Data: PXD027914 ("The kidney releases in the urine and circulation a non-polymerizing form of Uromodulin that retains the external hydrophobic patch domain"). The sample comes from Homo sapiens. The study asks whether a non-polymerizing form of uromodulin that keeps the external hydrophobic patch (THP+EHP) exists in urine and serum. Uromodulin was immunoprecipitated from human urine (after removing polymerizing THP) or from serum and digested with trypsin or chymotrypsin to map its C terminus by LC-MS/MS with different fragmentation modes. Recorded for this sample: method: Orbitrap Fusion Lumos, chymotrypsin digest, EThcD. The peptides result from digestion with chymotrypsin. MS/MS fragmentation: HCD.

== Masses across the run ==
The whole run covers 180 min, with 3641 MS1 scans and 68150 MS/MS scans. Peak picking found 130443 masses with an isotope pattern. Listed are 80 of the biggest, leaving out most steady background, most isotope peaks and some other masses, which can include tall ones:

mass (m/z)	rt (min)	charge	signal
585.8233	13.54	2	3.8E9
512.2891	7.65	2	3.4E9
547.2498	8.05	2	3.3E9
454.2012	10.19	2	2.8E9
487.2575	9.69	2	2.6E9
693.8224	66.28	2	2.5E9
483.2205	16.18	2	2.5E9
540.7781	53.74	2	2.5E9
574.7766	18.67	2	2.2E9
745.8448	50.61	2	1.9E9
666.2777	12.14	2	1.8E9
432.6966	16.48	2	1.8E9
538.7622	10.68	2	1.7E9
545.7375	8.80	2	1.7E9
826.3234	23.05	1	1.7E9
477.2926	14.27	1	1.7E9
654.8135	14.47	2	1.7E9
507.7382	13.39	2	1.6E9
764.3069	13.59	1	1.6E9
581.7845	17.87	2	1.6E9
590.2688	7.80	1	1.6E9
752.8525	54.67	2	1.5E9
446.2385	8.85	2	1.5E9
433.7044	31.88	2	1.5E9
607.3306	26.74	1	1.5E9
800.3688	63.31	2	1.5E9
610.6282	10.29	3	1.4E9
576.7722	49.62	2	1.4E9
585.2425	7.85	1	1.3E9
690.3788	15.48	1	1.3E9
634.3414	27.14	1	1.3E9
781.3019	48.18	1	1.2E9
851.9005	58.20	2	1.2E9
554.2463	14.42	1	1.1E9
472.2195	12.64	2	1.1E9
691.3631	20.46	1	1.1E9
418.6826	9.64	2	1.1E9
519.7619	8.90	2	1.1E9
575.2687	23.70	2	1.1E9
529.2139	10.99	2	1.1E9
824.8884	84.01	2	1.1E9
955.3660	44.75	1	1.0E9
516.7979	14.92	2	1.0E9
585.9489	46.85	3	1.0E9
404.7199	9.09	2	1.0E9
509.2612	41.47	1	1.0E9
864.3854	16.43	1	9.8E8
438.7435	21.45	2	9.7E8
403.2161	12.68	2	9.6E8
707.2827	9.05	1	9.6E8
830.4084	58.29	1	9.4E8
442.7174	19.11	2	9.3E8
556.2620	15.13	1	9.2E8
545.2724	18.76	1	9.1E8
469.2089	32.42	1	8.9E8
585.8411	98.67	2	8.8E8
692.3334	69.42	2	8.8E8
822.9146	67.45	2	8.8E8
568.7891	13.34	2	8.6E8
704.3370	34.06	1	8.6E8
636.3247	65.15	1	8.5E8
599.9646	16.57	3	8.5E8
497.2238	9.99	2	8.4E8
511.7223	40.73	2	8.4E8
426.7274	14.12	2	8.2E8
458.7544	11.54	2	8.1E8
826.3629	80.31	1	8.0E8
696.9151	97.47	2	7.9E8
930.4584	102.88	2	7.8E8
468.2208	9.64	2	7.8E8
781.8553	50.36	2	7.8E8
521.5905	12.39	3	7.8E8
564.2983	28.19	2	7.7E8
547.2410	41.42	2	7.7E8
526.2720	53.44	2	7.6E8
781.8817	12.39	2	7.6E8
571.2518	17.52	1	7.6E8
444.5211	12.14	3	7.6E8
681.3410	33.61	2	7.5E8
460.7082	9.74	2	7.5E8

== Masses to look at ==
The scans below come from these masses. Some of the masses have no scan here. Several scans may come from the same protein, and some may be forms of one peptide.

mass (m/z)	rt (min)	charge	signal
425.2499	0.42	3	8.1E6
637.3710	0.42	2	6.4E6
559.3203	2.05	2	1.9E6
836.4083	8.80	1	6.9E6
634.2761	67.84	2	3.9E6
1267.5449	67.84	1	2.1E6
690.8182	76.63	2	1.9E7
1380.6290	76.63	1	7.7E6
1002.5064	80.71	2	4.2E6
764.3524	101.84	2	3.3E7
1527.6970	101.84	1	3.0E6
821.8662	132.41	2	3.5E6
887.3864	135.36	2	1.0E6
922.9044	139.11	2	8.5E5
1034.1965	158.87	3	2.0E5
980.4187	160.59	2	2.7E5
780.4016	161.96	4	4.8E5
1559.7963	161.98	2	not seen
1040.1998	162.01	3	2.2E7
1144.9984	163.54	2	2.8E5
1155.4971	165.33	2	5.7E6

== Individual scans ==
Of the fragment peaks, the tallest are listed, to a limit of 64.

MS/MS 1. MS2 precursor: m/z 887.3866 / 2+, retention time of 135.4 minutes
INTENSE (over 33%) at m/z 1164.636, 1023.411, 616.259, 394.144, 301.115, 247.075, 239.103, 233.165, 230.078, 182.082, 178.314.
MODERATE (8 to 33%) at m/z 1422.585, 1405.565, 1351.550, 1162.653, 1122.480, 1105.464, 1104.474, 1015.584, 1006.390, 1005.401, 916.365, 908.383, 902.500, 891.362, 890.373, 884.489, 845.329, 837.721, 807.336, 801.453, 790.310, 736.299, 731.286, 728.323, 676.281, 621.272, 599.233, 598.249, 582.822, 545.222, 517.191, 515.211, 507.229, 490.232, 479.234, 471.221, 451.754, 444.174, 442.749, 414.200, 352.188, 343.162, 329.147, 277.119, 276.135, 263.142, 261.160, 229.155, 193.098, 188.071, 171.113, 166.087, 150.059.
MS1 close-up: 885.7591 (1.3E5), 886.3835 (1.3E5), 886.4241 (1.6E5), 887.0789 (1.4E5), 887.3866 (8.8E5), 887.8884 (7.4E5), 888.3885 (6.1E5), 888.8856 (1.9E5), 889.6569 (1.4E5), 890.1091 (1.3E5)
Likeliest peptide: MDFINDATDVNDALGY
Confidence: confident, 99%
Marked peaks:
182.08	y1
239.10	y2
352.19	y3
247.08	b2
394.14	b3
507.23	b4
621.27	b5
736.30	b6
807.34	b7
908.38	b8
1023.41	b9
1122.48	b10
1351.55	b12
1422.59	b13
790.31	b7-NH3
890.37	b8-H2O
891.36	b8-NH3
1005.40	b9-H2O
1006.39	b9-NH3
1104.47	b10-H2O
1105.46	b10-NH3
1405.57	b13-NH3
479.23	a4
171.11	internal LG
230.08	internal ND
233.17	internal FI-CO
261.16	internal FI
301.12	internal NDA
329.15	internal DVN
343.16	internal IND
414.20	internal INDA
444.17	internal DVND
490.23	internal DFIN

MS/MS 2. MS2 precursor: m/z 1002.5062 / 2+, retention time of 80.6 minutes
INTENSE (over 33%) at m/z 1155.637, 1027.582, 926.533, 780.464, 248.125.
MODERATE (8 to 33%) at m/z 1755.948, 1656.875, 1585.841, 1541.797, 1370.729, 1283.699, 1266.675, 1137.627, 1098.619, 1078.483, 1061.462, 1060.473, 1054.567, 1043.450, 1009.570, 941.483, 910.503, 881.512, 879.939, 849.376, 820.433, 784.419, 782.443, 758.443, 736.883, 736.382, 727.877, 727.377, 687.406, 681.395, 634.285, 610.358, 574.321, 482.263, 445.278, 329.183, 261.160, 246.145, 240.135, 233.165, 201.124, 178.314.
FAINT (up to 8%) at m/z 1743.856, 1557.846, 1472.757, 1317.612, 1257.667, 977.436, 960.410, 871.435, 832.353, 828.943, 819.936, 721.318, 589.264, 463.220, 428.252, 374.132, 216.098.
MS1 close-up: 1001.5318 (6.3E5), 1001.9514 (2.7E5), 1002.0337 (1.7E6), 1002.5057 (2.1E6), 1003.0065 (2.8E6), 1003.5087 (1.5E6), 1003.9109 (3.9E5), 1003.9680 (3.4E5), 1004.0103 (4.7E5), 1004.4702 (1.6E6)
Likeliest peptide: LFSDGNSQGATPAAIEKAVQ
Confidence: confident, 99%
Marked peaks:
246.15	y2
445.28	y4
574.32	y5
687.41	y6
758.44	y7
926.53	y9
1027.58	y10
1098.62	y11
1155.64	y12
1283.70	y13
1370.73	y14
1541.80	y16
1743.86	y18
261.16	b2
463.22	b4
634.29	b6
721.32	b7
849.38	b8
977.44	b10
1078.48	b11
1317.61	b14
879.94	b18^2
428.25	y4-NH3
1009.57	y10-H2O
1137.63	y12-H2O
1266.68	y13-NH3
832.35	b8-NH3
960.41	b10-NH3
1060.47	b11-H2O
1061.46	b11-NH3
233.17	a2
216.10	internal SQ
240.14	internal PAA
329.18	internal EKA
374.13	internal SDGN
482.26	internal PAAIE
610.36	internal PAAIEK

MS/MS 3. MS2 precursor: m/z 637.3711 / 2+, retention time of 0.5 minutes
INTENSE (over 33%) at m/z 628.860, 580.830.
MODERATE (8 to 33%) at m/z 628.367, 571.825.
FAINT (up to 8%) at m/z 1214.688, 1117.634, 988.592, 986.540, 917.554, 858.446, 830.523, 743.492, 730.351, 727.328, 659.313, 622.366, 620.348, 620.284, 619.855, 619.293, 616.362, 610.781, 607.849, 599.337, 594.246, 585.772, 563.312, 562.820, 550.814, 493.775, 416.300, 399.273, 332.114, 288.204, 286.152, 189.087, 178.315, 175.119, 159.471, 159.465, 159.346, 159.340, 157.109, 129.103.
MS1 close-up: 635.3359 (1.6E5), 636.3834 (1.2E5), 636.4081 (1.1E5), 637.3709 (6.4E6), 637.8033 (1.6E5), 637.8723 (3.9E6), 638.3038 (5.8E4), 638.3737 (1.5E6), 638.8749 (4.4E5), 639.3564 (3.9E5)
Likeliest peptide: REASSGAAKKRL
Confidence: confident, 99%
Marked peaks:
288.20	y2
416.30	y3
743.49	y7
830.52	y8
917.55	y9
988.59	y10
1117.63	y11
286.15	b2
659.31	b7
730.35	b8
858.45	b9
986.54	b10
493.78	b10^2
571.83	b11^2
399.27	y3-NH3
550.81	y11-NH3^2
562.82	b11-H2O^2
563.31	b11-NH3^2
628.37	prec-H2O^2
628.86	prec-NH3^2

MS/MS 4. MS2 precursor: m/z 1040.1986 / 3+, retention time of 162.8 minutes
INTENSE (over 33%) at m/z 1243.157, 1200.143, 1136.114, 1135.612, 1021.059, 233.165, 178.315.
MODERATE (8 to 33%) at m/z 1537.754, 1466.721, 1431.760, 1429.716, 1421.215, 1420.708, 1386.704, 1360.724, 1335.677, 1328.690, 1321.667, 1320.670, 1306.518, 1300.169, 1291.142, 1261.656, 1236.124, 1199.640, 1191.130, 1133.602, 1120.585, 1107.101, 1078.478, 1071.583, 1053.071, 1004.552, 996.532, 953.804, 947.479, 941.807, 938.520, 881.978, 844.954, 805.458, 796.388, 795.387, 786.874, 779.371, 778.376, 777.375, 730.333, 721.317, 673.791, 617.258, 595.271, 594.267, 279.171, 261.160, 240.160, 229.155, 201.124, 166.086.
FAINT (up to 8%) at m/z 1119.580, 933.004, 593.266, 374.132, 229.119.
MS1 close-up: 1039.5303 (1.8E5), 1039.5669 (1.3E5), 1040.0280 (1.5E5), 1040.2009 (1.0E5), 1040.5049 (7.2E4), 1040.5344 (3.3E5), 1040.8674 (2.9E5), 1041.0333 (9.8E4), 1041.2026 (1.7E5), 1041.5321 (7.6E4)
Relative to scan 2, this peptide measures about 1114.58 Da heavier. Shared peaks include that scan's b2, b7 and b11. Moved by the same mass: that scan's y2 to 1360.72 (y12 here).
Likeliest peptide: LFSDGNSQGATPAAIEKAVQEAQRAGIEIF
Confidence: confident, 99%
Marked peaks:
166.09	y1
279.17	y2
805.46	y7
1004.55	y9
1133.60	y10
1261.66	y11
1360.72	y12
1431.76	y13
844.95	y15^2
1021.06	y19^2
1071.58	y20^2
1107.10	y21^2
1135.61	y22^2
1199.64	y23^2
1243.16	y24^2
1300.17	y25^2
1328.69	y26^2
1429.72	y28^2
261.16	b2
721.32	b7
1078.48	b11
1420.71	b28^2
1191.13	y23-NH3^2
1421.22	y28-NH3^2
617.26	b6-NH3
1291.14	b26-NH3^2
233.17	a2
374.13	internal SDGN
1136.11	y22^2 iso1
1200.14	y23^2 iso1

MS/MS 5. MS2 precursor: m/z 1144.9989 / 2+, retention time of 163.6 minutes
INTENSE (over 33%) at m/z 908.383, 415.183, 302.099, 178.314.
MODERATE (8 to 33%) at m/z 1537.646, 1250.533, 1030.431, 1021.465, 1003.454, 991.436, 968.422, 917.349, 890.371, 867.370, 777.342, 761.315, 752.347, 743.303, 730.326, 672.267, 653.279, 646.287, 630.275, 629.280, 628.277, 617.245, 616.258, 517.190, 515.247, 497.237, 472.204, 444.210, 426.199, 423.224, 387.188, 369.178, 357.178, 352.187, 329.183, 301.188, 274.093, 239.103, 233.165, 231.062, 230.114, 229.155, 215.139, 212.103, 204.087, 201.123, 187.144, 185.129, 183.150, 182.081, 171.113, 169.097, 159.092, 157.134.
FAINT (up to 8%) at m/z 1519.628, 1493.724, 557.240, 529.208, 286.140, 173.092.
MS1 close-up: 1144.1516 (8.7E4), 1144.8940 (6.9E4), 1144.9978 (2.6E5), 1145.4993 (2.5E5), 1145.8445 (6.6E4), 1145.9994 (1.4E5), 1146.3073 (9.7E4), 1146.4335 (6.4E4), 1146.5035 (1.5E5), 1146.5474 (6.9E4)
Against scan 1, the neutral mass is about 515.22 Da heavier. Shared peaks include scan 1's y1, y2 and y3.
Likeliest peptide: ASAVDAMDFINDATDVN[+0.9840]DALGY
Confidence: confident, 98%
Marked peaks:
182.08	y1
239.10	y2
352.19	y3
423.22	y4
653.28	y6
752.35	y7
867.37	y8
968.42	y9
230.11	b3
329.18	b4
444.21	b5
515.25	b6
646.29	b7
761.32	b8
908.38	b9
1021.47	b10
1250.53	b12
1537.65	b15
212.10	b3-H2O
426.20	b5-H2O
497.24	b6-H2O
628.28	b7-H2O
743.30	b8-H2O
890.37	b9-H2O
1003.45	b10-H2O
1519.63	b15-H2O
301.19	a4
157.13	internal AL-CO
171.11	internal AV
173.09	internal AT
185.13	internal AL
231.06	internal N[+0.9840]D
286.14	internal AVD
302.10	internal N[+0.9840]DA
357.18	internal AVDA
387.19	internal ATDV
415.18	internal N[+0.9840]DAL

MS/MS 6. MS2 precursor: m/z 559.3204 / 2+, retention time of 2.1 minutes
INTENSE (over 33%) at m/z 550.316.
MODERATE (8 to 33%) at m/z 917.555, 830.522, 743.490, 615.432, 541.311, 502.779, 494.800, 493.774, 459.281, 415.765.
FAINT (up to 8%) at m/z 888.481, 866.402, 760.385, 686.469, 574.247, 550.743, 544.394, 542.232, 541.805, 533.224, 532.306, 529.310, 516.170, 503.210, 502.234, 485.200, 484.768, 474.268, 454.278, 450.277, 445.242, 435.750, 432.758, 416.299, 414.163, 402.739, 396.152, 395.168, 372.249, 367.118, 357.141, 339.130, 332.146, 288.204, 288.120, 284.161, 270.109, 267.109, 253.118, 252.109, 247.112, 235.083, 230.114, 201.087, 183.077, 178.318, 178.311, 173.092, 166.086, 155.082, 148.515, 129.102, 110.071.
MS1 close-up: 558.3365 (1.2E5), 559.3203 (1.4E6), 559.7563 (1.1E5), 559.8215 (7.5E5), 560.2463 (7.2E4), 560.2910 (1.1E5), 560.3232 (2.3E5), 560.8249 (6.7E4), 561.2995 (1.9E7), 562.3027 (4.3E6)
Relative to scan 3, the neutral mass is about 156.10 Da lighter. Shared peaks include that scan's y2, y3, y7, y8 and y9. Moved by the same mass, divided by the ion's charge: scan 3's b7 to 503.21 (b6 here), b8 to 574.25 (b7 here), b11^2 to 493.77 (b10^2 here).
Likeliest peptide: EASSGAAKKRL
Confidence: confident, 99%
Marked peaks:
288.20	y2
416.30	y3
544.39	y4
615.43	y5
686.47	y6
743.49	y7
372.25	y7^2
830.52	y8
415.77	y8^2
917.56	y9
459.28	y9^2
494.80	y10^2
201.09	b2
288.12	b3
503.21	b6
574.25	b7
493.77	b10^2
450.28	y9-H2O^2
183.08	b2-H2O
270.11	b3-H2O
357.14	b4-H2O
414.16	b5-H2O
485.20	b6-H2O
484.77	b10-H2O^2
173.09	a2
550.32	prec-H2O^2

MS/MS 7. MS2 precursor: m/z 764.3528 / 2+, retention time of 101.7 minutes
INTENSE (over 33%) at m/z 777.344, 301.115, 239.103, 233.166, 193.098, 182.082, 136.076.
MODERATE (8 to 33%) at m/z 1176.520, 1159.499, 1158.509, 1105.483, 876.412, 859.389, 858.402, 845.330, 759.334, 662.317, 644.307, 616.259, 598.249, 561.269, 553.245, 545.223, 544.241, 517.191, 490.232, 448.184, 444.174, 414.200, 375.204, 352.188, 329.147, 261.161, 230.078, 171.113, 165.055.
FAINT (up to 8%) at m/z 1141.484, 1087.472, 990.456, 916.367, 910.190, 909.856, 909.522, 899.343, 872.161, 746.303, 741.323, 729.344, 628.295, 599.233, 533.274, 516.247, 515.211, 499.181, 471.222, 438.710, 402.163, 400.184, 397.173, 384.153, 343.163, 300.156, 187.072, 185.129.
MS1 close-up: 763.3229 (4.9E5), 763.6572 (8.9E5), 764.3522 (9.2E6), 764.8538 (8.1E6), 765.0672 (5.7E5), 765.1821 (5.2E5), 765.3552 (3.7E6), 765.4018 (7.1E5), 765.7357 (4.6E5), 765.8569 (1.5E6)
Against scan 1, the neutral mass is about 246.07 Da lighter. Recurring here: that scan's y1, y2 and y3. Moved by the same mass: that scan's b4 to 261.16 (b2 here), b5 to 375.20 (b3 here), b6 to 490.23 (b4 here), b7 to 561.27 (b5 here), b8 to 662.32 (b6 here).
Likeliest peptide: FINDATDVNDALGY
Confidence: confident, 99%
Marked peaks:
182.08	y1
239.10	y2
352.19	y3
261.16	b2
375.20	b3
490.23	b4
561.27	b5
662.32	b6
777.34	b7
876.41	b8
990.46	b9
1105.48	b10
1176.52	b11
544.24	b5-NH3
644.31	b6-H2O
759.33	b7-H2O
858.40	b8-H2O
859.39	b8-NH3
1087.47	b10-H2O
1158.51	b11-H2O
1159.50	b11-NH3
233.17	a2
533.27	a5
171.11	internal LG
185.13	internal AL
187.07	internal DA
230.08	internal ND
300.16	internal DAL
301.12	internal NDA
329.15	internal DVN
343.16	internal IND
400.18	internal VNDA
402.16	internal NDAT
414.20	internal INDA
444.17	internal DVND
136.08	immonium Y

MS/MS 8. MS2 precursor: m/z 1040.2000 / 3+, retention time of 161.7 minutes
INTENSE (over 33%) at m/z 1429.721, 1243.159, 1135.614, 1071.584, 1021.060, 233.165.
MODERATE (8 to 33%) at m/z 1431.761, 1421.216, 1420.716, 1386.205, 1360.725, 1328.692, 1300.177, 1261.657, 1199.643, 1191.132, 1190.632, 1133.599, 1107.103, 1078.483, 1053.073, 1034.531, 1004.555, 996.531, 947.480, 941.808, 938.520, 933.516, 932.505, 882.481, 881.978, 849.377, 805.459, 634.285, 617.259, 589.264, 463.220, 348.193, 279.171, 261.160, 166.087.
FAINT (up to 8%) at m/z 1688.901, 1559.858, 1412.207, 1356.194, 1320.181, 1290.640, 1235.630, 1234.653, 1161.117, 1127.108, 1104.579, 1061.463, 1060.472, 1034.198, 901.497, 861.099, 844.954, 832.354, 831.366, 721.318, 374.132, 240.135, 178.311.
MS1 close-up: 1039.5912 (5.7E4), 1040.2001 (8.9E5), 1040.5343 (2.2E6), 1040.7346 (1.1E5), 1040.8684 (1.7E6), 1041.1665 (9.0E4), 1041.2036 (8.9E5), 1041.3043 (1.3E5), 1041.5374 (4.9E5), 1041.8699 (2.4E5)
Same precursor as scan 4. Recurring here: scan 4's y20^2, y21^2, y22^2, y23^2, y24^2, y25^2, y26^2 and y28^2.
Likeliest peptide: LFSDGNSQGATPAAIEKAVQEAQRAGIEIF
Confidence: confident, 99%
Marked peaks:
166.09	y1
279.17	y2
805.46	y7
933.52	y8
1004.56	y9
1133.60	y10
1261.66	y11
1360.73	y12
1431.76	y13
1559.86	y14
1688.90	y15
844.95	y15^2
901.50	y16^2
1021.06	y19^2
1071.58	y20^2
1107.10	y21^2
1135.61	y22^2
1199.64	y23^2
1243.16	y24^2
1300.18	y25^2
1328.69	y26^2
1386.21	y27^2
1429.72	y28^2
261.16	b2
348.19	b3
463.22	b4
634.29	b6
721.32	b7
849.38	b8
1078.48	b11
1235.63	b24^2
1356.19	b27^2
1420.72	b28^2
1127.11	y22-NH3^2
1190.63	y23-H2O^2
1191.13	y23-NH3^2
1234.65	y24-NH3^2
1320.18	y26-NH3^2
1421.22	y28-NH3^2
617.26	b6-NH3
831.37	b8-H2O
832.35	b8-NH3
1060.47	b11-H2O
1061.46	b11-NH3
1290.64	b26-H2O^2
1412.21	b28-NH3^2
233.17	a2
1034.20	prec-H2O^3
1034.53	prec-NH3^3
240.14	internal PAA
374.13	internal SDGN

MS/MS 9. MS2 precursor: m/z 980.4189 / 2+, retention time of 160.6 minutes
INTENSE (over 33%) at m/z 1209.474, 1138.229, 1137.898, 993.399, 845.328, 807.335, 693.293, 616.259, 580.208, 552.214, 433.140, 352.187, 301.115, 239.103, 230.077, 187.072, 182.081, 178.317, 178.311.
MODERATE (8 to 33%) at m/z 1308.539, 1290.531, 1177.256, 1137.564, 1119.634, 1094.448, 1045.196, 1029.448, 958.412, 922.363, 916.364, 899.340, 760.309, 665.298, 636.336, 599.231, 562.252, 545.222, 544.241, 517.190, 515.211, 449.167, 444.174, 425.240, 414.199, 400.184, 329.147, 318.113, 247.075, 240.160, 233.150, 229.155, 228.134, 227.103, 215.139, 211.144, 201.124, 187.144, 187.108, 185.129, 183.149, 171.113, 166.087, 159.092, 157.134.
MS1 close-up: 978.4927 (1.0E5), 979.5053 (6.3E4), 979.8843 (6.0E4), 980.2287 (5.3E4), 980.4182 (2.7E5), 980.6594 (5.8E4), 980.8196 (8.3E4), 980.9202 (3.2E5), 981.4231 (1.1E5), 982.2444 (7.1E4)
Relative to scan 1, the neutral mass is about 186.06 Da heavier. The peaks in common include that scan's y1, y2 and y3. Shifted by that mass: scan 1's b2 to 433.14 (b4 here), b3 to 580.21 (b5 here), b4 to 693.29 (b6 here), b5 to 807.34 (b7 here), b6 to 922.36 (b8 here).
Likeliest peptide: DAMDFINDATDVNDALGY
Confidence: confident, 99%
Marked peaks:
182.08	y1
239.10	y2
352.19	y3
187.07	b2
318.11	b3
433.14	b4
580.21	b5
693.29	b6
807.34	b7
922.36	b8
993.40	b9
1094.45	b10
1209.47	b11
1308.54	b12
1290.53	b12-H2O
552.21	a5
665.30	a6
301.12	internal NDA
329.15	internal DVN
400.18	internal VNDA
414.20	internal INDA
444.17	internal DVND

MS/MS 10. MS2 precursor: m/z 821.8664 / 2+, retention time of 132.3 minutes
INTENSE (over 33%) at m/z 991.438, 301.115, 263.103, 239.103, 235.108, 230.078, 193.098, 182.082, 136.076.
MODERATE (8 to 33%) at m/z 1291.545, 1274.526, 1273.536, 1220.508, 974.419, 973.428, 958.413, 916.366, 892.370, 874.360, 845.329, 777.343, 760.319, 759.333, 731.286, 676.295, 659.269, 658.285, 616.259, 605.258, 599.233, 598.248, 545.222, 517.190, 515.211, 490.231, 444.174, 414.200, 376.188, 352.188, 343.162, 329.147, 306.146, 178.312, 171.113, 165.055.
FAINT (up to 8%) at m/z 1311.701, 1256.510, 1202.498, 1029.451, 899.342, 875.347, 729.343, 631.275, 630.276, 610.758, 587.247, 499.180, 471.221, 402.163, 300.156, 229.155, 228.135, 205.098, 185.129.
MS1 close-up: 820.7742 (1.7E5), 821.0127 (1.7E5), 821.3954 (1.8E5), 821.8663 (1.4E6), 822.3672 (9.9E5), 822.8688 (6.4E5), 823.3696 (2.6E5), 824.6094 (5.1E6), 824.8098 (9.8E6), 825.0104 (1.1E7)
Relative to scan 7, the neutral mass is about 115.03 Da heavier. Recurring here: scan 7's y1, y2 and y3. Shifted by that mass: scan 7's b2 to 376.19 (b3 here), b3 to 490.23 (b4 here), b4 to 605.26 (b5 here), b5 to 676.30 (b6 here), b6 to 777.34 (b7 here).
Likeliest peptide: DFINDATDVNDALGY
Confidence: confident, 99%
Marked peaks:
182.08	y1
239.10	y2
352.19	y3
263.10	b2
376.19	b3
490.23	b4
605.26	b5
676.30	b6
777.34	b7
892.37	b8
991.44	b9
1220.51	b11
1291.55	b12
587.25	b5-H2O
658.29	b6-H2O
659.27	b6-NH3
759.33	b7-H2O
760.32	b7-NH3
874.36	b8-H2O
875.35	b8-NH3
973.43	b9-H2O
974.42	b9-NH3
1202.50	b11-H2O
1273.54	b12-H2O
1274.53	b12-NH3
235.11	a2
171.11	internal LG
185.13	internal AL
228.14	internal IN
230.08	internal ND
300.16	internal DAL
301.12	internal NDA
329.15	internal DVN
343.16	internal IND
402.16	internal NDAT
414.20	internal INDA
444.17	internal DVND
136.08	immonium Y

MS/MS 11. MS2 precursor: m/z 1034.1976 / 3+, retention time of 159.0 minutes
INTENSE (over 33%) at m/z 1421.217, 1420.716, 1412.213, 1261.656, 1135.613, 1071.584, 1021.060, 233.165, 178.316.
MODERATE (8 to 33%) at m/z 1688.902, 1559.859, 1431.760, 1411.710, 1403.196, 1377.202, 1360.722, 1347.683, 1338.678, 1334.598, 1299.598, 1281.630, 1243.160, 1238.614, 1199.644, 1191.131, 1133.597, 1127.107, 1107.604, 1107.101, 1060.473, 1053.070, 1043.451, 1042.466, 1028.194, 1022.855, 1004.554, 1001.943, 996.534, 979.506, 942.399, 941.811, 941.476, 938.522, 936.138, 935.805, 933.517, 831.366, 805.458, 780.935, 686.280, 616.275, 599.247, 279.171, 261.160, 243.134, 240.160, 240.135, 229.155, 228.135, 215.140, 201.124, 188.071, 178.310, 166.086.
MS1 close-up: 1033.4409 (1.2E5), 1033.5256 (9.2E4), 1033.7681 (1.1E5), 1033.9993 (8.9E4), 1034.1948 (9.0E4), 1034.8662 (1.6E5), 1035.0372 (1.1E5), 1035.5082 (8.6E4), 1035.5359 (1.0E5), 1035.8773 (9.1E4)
Compared with scan 4, this peptide measures about 18.00 Da lighter. Shared peaks include that scan's y12, y13, y19^2, y20^2, y21^2, y22^2, y23^2 and y24^2. Moved by the same mass, divided by the ion's charge: that scan's b11 to 1060.47, b28^2 to 1411.71, y28^2 to 1420.72.
Likeliest peptide: LFSD[-18.0106]GNSQGATPAAIEKAVQEAQRAGIEIF
Confidence: probable, 85%
Marked peaks:
166.09	y1
279.17	y2
805.46	y7
933.52	y8
1004.55	y9
1133.60	y10
1261.66	y11
1360.72	y12
1431.76	y13
1559.86	y14
1688.90	y15
1021.06	y19^2
1071.58	y20^2
1107.10	y21^2
1135.61	y22^2
1199.64	y23^2
1243.16	y24^2
1377.20	y27^2
1420.72	y28^2
261.16	b2
616.28	b6
831.37	b8
1060.47	b11
1299.60	b14
1411.71	b28^2
1127.11	y22-NH3^2
1191.13	y23-NH3^2
1412.21	y28-NH3^2
599.25	b6-NH3
686.28	b7-NH3
942.40	b10-NH3
1042.47	b11-H2O
1043.45	b11-NH3
1281.63	b26-H2O^2
1338.68	b27-NH3^2
1403.20	b28-NH3^2
233.17	a2
1028.19	prec-H2O^3
215.14	internal IE-CO
228.14	internal VQ
240.14	internal PAA
243.13	internal IE
1107.60	y21^2 iso1
1421.22	y28^2 iso1

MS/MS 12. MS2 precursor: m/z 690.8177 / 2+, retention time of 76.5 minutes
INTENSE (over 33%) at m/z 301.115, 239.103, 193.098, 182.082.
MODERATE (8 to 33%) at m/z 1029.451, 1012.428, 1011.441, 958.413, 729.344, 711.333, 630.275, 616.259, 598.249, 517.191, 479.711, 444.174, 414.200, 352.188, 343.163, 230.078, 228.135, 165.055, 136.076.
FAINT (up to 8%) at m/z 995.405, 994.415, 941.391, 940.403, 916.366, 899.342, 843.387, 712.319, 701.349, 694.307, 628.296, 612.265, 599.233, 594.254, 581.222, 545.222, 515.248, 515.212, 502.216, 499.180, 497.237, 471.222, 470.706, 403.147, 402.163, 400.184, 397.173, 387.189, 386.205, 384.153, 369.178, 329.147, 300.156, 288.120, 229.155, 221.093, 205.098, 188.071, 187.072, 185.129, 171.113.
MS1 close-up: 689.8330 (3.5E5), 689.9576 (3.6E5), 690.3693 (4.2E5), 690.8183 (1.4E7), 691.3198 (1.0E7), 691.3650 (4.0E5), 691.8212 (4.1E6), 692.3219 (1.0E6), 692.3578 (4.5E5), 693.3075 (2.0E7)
Compared with scan 7, the neutral mass is about 147.07 Da lighter. The peaks in common include scan 7's y1, y2 and y3. Shifted by that mass: scan 7's b3 to 228.14 (b2 here), b4 to 343.16 (b3 here), b5 to 414.20 (b4 here), b6 to 515.25 (b5 here), b7 to 630.28 (b6 here).
Likeliest peptide: INDATDVNDALGY
Confidence: confident, 99%
Marked peaks:
182.08	y1
239.10	y2
352.19	y3
228.14	b2
343.16	b3
414.20	b4
515.25	b5
630.28	b6
729.34	b7
843.39	b8
958.41	b9
1029.45	b10
221.09	y2-H2O
397.17	b4-NH3
497.24	b5-H2O
612.27	b6-H2O
711.33	b7-H2O
712.32	b7-NH3
940.40	b9-H2O
941.39	b9-NH3
1011.44	b10-H2O
1012.43	b10-NH3
386.21	a4
701.35	a7
171.11	internal LG
185.13	internal AL
187.07	internal DA
230.08	internal ND
288.12	internal DAT
300.16	internal DAL
301.12	internal NDA
329.15	internal DVN
387.19	internal ATDV
400.18	internal VNDA
402.16	internal NDAT
403.15	internal DATD
444.17	internal DVND
136.08	immonium Y

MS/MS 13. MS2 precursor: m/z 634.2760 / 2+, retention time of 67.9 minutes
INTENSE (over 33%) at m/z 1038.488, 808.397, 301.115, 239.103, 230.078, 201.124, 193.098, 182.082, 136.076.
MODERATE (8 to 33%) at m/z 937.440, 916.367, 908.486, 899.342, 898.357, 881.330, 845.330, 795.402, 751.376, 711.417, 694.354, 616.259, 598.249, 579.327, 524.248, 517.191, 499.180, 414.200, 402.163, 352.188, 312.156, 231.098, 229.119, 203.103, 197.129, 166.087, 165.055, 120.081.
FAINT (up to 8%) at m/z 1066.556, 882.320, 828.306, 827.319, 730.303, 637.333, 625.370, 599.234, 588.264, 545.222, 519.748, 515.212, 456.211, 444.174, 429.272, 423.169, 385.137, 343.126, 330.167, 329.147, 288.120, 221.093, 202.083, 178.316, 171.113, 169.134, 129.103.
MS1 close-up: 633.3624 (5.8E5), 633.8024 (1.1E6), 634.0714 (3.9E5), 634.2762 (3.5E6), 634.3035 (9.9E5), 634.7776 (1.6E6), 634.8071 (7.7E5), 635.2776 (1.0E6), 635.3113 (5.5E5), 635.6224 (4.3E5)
Relative to scan 12, the neutral mass is about 113.08 Da lighter. Shared peaks include scan 12's y1, y2 and y3. Moved by the same mass: that scan's b3 to 230.08 (b2 here), b4 to 301.12 (b3 here), b5 to 402.16 (b4 here), b6 to 517.19 (b5 here), b7 to 616.26 (b6 here).
Likeliest peptide: NDATDVNDALGY
Confidence: confident, 99%
Marked peaks:
182.08	y1
239.10	y2
352.19	y3
230.08	b2
301.12	b3
402.16	b4
517.19	b5
616.26	b6
730.30	b7
845.33	b8
916.37	b9
221.09	y2-H2O
385.14	b4-NH3
499.18	b5-H2O
598.25	b6-H2O
599.23	b6-NH3
827.32	b8-H2O
828.31	b8-NH3
898.36	b9-H2O
899.34	b9-NH3
202.08	a2
588.26	a6
171.11	internal LG
288.12	internal DAT
329.15	internal DVN
414.20	internal NDAL
444.17	internal DVND
136.08	immonium Y

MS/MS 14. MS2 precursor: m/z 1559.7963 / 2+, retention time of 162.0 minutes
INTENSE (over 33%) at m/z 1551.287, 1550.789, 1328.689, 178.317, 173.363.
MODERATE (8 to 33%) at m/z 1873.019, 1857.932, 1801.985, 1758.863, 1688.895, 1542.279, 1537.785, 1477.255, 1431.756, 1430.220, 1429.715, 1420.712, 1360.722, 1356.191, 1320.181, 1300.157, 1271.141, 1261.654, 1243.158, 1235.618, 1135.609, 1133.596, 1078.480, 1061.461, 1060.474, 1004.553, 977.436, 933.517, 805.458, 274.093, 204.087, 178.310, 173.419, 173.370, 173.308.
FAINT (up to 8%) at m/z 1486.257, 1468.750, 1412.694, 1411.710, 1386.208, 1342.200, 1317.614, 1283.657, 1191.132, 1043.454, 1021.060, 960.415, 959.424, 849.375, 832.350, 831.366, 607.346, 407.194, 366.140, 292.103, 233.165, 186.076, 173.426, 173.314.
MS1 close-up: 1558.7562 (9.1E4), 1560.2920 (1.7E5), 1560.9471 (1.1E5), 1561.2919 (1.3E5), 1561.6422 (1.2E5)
The same neutral mass as scan 8, in a different charge state and at about the same time. The peaks in common include scan 8's y13, y15, y19^2, y22^2, y24^2, y26^2, y27^2 and y28^2.
Likeliest peptide: LFSDGNSQGATPAAIEKAVQEAQRAGIEIF
Confidence: confident, 99%
Marked peaks:
805.46	y7
933.52	y8
1004.55	y9
1133.60	y10
1261.65	y11
1360.72	y12
1431.76	y13
1688.90	y15
1801.99	y16
1873.02	y17
1021.06	y19^2
1135.61	y22^2
1243.16	y24^2
1328.69	y26^2
1386.21	y27^2
1429.72	y28^2
849.38	b8
977.44	b10
1078.48	b11
1317.61	b14
1758.86	b18
1857.93	b19
1235.62	b24^2
1271.14	b25^2
1356.19	b27^2
1420.71	b28^2
1477.26	b29^2
1191.13	y23-NH3^2
1320.18	y26-NH3^2
831.37	b8-H2O
832.35	b8-NH3
959.42	b10-H2O
960.42	b10-NH3
1060.47	b11-H2O
1061.46	b11-NH3
1412.69	b15-H2O
1411.71	b28-H2O^2
1468.75	b29-NH3^2
233.17	a2
1550.79	prec-H2O^2
1551.29	prec-NH3^2
1430.22	y28^2 iso1

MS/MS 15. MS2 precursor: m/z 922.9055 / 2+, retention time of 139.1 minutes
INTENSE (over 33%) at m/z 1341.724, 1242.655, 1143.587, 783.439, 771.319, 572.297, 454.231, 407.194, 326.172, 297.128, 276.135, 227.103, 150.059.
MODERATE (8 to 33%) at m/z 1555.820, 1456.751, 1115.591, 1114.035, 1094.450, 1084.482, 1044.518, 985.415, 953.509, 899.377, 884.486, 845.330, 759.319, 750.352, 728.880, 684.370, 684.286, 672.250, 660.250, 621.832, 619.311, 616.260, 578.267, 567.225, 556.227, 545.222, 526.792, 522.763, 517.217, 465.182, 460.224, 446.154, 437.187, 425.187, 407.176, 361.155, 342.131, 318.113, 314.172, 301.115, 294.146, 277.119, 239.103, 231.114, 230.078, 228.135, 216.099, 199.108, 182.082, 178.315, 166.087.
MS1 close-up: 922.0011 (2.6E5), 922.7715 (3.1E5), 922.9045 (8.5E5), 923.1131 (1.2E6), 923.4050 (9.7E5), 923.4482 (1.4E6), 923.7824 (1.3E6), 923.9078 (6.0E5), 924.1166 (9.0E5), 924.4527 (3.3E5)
Against scan 1, the neutral mass is about 71.04 Da heavier. The peaks in common include scan 1's y1 and y2. Moved by the same mass: scan 1's b2 to 318.11 (b3 here), b3 to 465.18 (b4 here), b4 to 578.27 (b5 here), b9 to 1094.45 (b10 here).
Likeliest peptide: AMDFINDATDVNDALGY
Confidence: probable, 90%
Marked peaks:
182.08	y1
239.10	y2
318.11	b3
465.18	b4
578.27	b5
1094.45	b10
437.19	a4

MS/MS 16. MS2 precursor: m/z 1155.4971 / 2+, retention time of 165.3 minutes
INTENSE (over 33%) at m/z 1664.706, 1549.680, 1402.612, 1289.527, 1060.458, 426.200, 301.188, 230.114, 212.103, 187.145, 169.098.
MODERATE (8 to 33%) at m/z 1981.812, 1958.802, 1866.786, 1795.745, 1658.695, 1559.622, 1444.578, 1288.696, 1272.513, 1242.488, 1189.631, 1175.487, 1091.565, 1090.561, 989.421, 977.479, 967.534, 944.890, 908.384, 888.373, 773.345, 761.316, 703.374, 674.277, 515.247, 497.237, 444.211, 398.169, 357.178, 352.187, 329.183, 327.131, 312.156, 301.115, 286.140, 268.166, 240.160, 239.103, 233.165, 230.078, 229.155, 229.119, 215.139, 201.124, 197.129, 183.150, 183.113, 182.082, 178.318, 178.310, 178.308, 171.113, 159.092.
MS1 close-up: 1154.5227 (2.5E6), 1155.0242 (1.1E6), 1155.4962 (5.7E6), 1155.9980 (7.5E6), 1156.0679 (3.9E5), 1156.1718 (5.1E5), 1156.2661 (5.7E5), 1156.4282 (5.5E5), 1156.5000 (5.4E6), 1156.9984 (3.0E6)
Relative to scan 5, the neutral mass is about 21.00 Da heavier. Shared peaks include that scan's b4, b5, b6, b8, b9, y1, y2 and y3. Shifted by that mass: scan 5's y6 to 674.28, y7 to 773.35, y8 to 888.37, y9 to 989.42.
Likeliest peptide: ASAVDAMDFINDATDVNDALGY plus a sodium ion in place of a proton (+21.982 Da), site not determined
Confidence: probable, 90%
Marked peaks:
182.08	y1
239.10	y2
352.19	y3
674.28	y6
773.35	y7
888.37	y8
989.42	y9
1060.46	y10
1175.49	y11
1289.53	y12
1402.61	y13
1549.68	y14
1664.71	y15
1795.75	y16
1866.79	y17
1981.81	y18
230.11	b3
329.18	b4
444.21	b5
515.25	b6
761.32	b8
908.38	b9
1958.80	b19
1272.51	y12-NH3
212.10	b3-H2O
426.20	b5-H2O
497.24	b6-H2O
301.19	a4
171.11	internal AV
230.08	internal ND
286.14	internal AVD
301.12	internal NDA
357.18	internal AVDA

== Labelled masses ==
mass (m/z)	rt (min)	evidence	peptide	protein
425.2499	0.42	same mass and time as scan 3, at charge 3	REASSGAAKKRL	COL6A1
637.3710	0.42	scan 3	REASSGAAKKRL	COL6A1
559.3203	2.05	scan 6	EASSGAAKKRL	COL6A1
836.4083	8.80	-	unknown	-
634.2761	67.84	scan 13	NDATDVNDALGY	COL6A1
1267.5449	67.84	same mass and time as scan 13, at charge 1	NDATDVNDALGY	COL6A1
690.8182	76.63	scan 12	INDATDVNDALGY	COL6A1
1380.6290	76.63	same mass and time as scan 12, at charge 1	INDATDVNDALGY	COL6A1
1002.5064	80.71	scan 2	LFSDGNSQGATPAAIEKAVQ	COL6A1
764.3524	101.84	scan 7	FINDATDVNDALGY	COL6A1
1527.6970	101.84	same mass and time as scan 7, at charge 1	FINDATDVNDALGY	COL6A1
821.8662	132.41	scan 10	DFINDATDVNDALGY	COL6A1
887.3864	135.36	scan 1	MDFINDATDVNDALGY	COL6A1
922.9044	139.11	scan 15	AMDFINDATDVNDALGY	COL6A1
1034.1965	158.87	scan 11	LFSD[-18.0106]GNSQGATPAAIEKAVQEAQRAGIEIF	COL6A1
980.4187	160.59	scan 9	DAMDFINDATDVNDALGY	COL6A1
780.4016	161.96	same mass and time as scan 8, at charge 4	LFSDGNSQGATPAAIEKAVQEAQRAGIEIF	COL6A1
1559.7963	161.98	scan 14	LFSDGNSQGATPAAIEKAVQEAQRAGIEIF	COL6A1
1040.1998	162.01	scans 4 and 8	LFSDGNSQGATPAAIEKAVQEAQRAGIEIF	COL6A1
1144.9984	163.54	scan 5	ASAVDAMDFINDATDVN[+0.9840]DALGY	COL6A1
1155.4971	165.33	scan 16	ASAVDAMDFINDATDVNDALGY, carrying a sodium ion in place of a proton (+21.982 Da) at an undetermined site	COL6A1

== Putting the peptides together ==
- Scans 1, 2, 3, 4, 5, 6, 7, 8, 9, 10, 11, 12, 13, 14, 15 and 16: 12 peptides of Collagen alpha-1(VI) chain (COL6A1, P12109). These scans cover residues 901-922, 928-939 and 941-970 of its 1028 residues.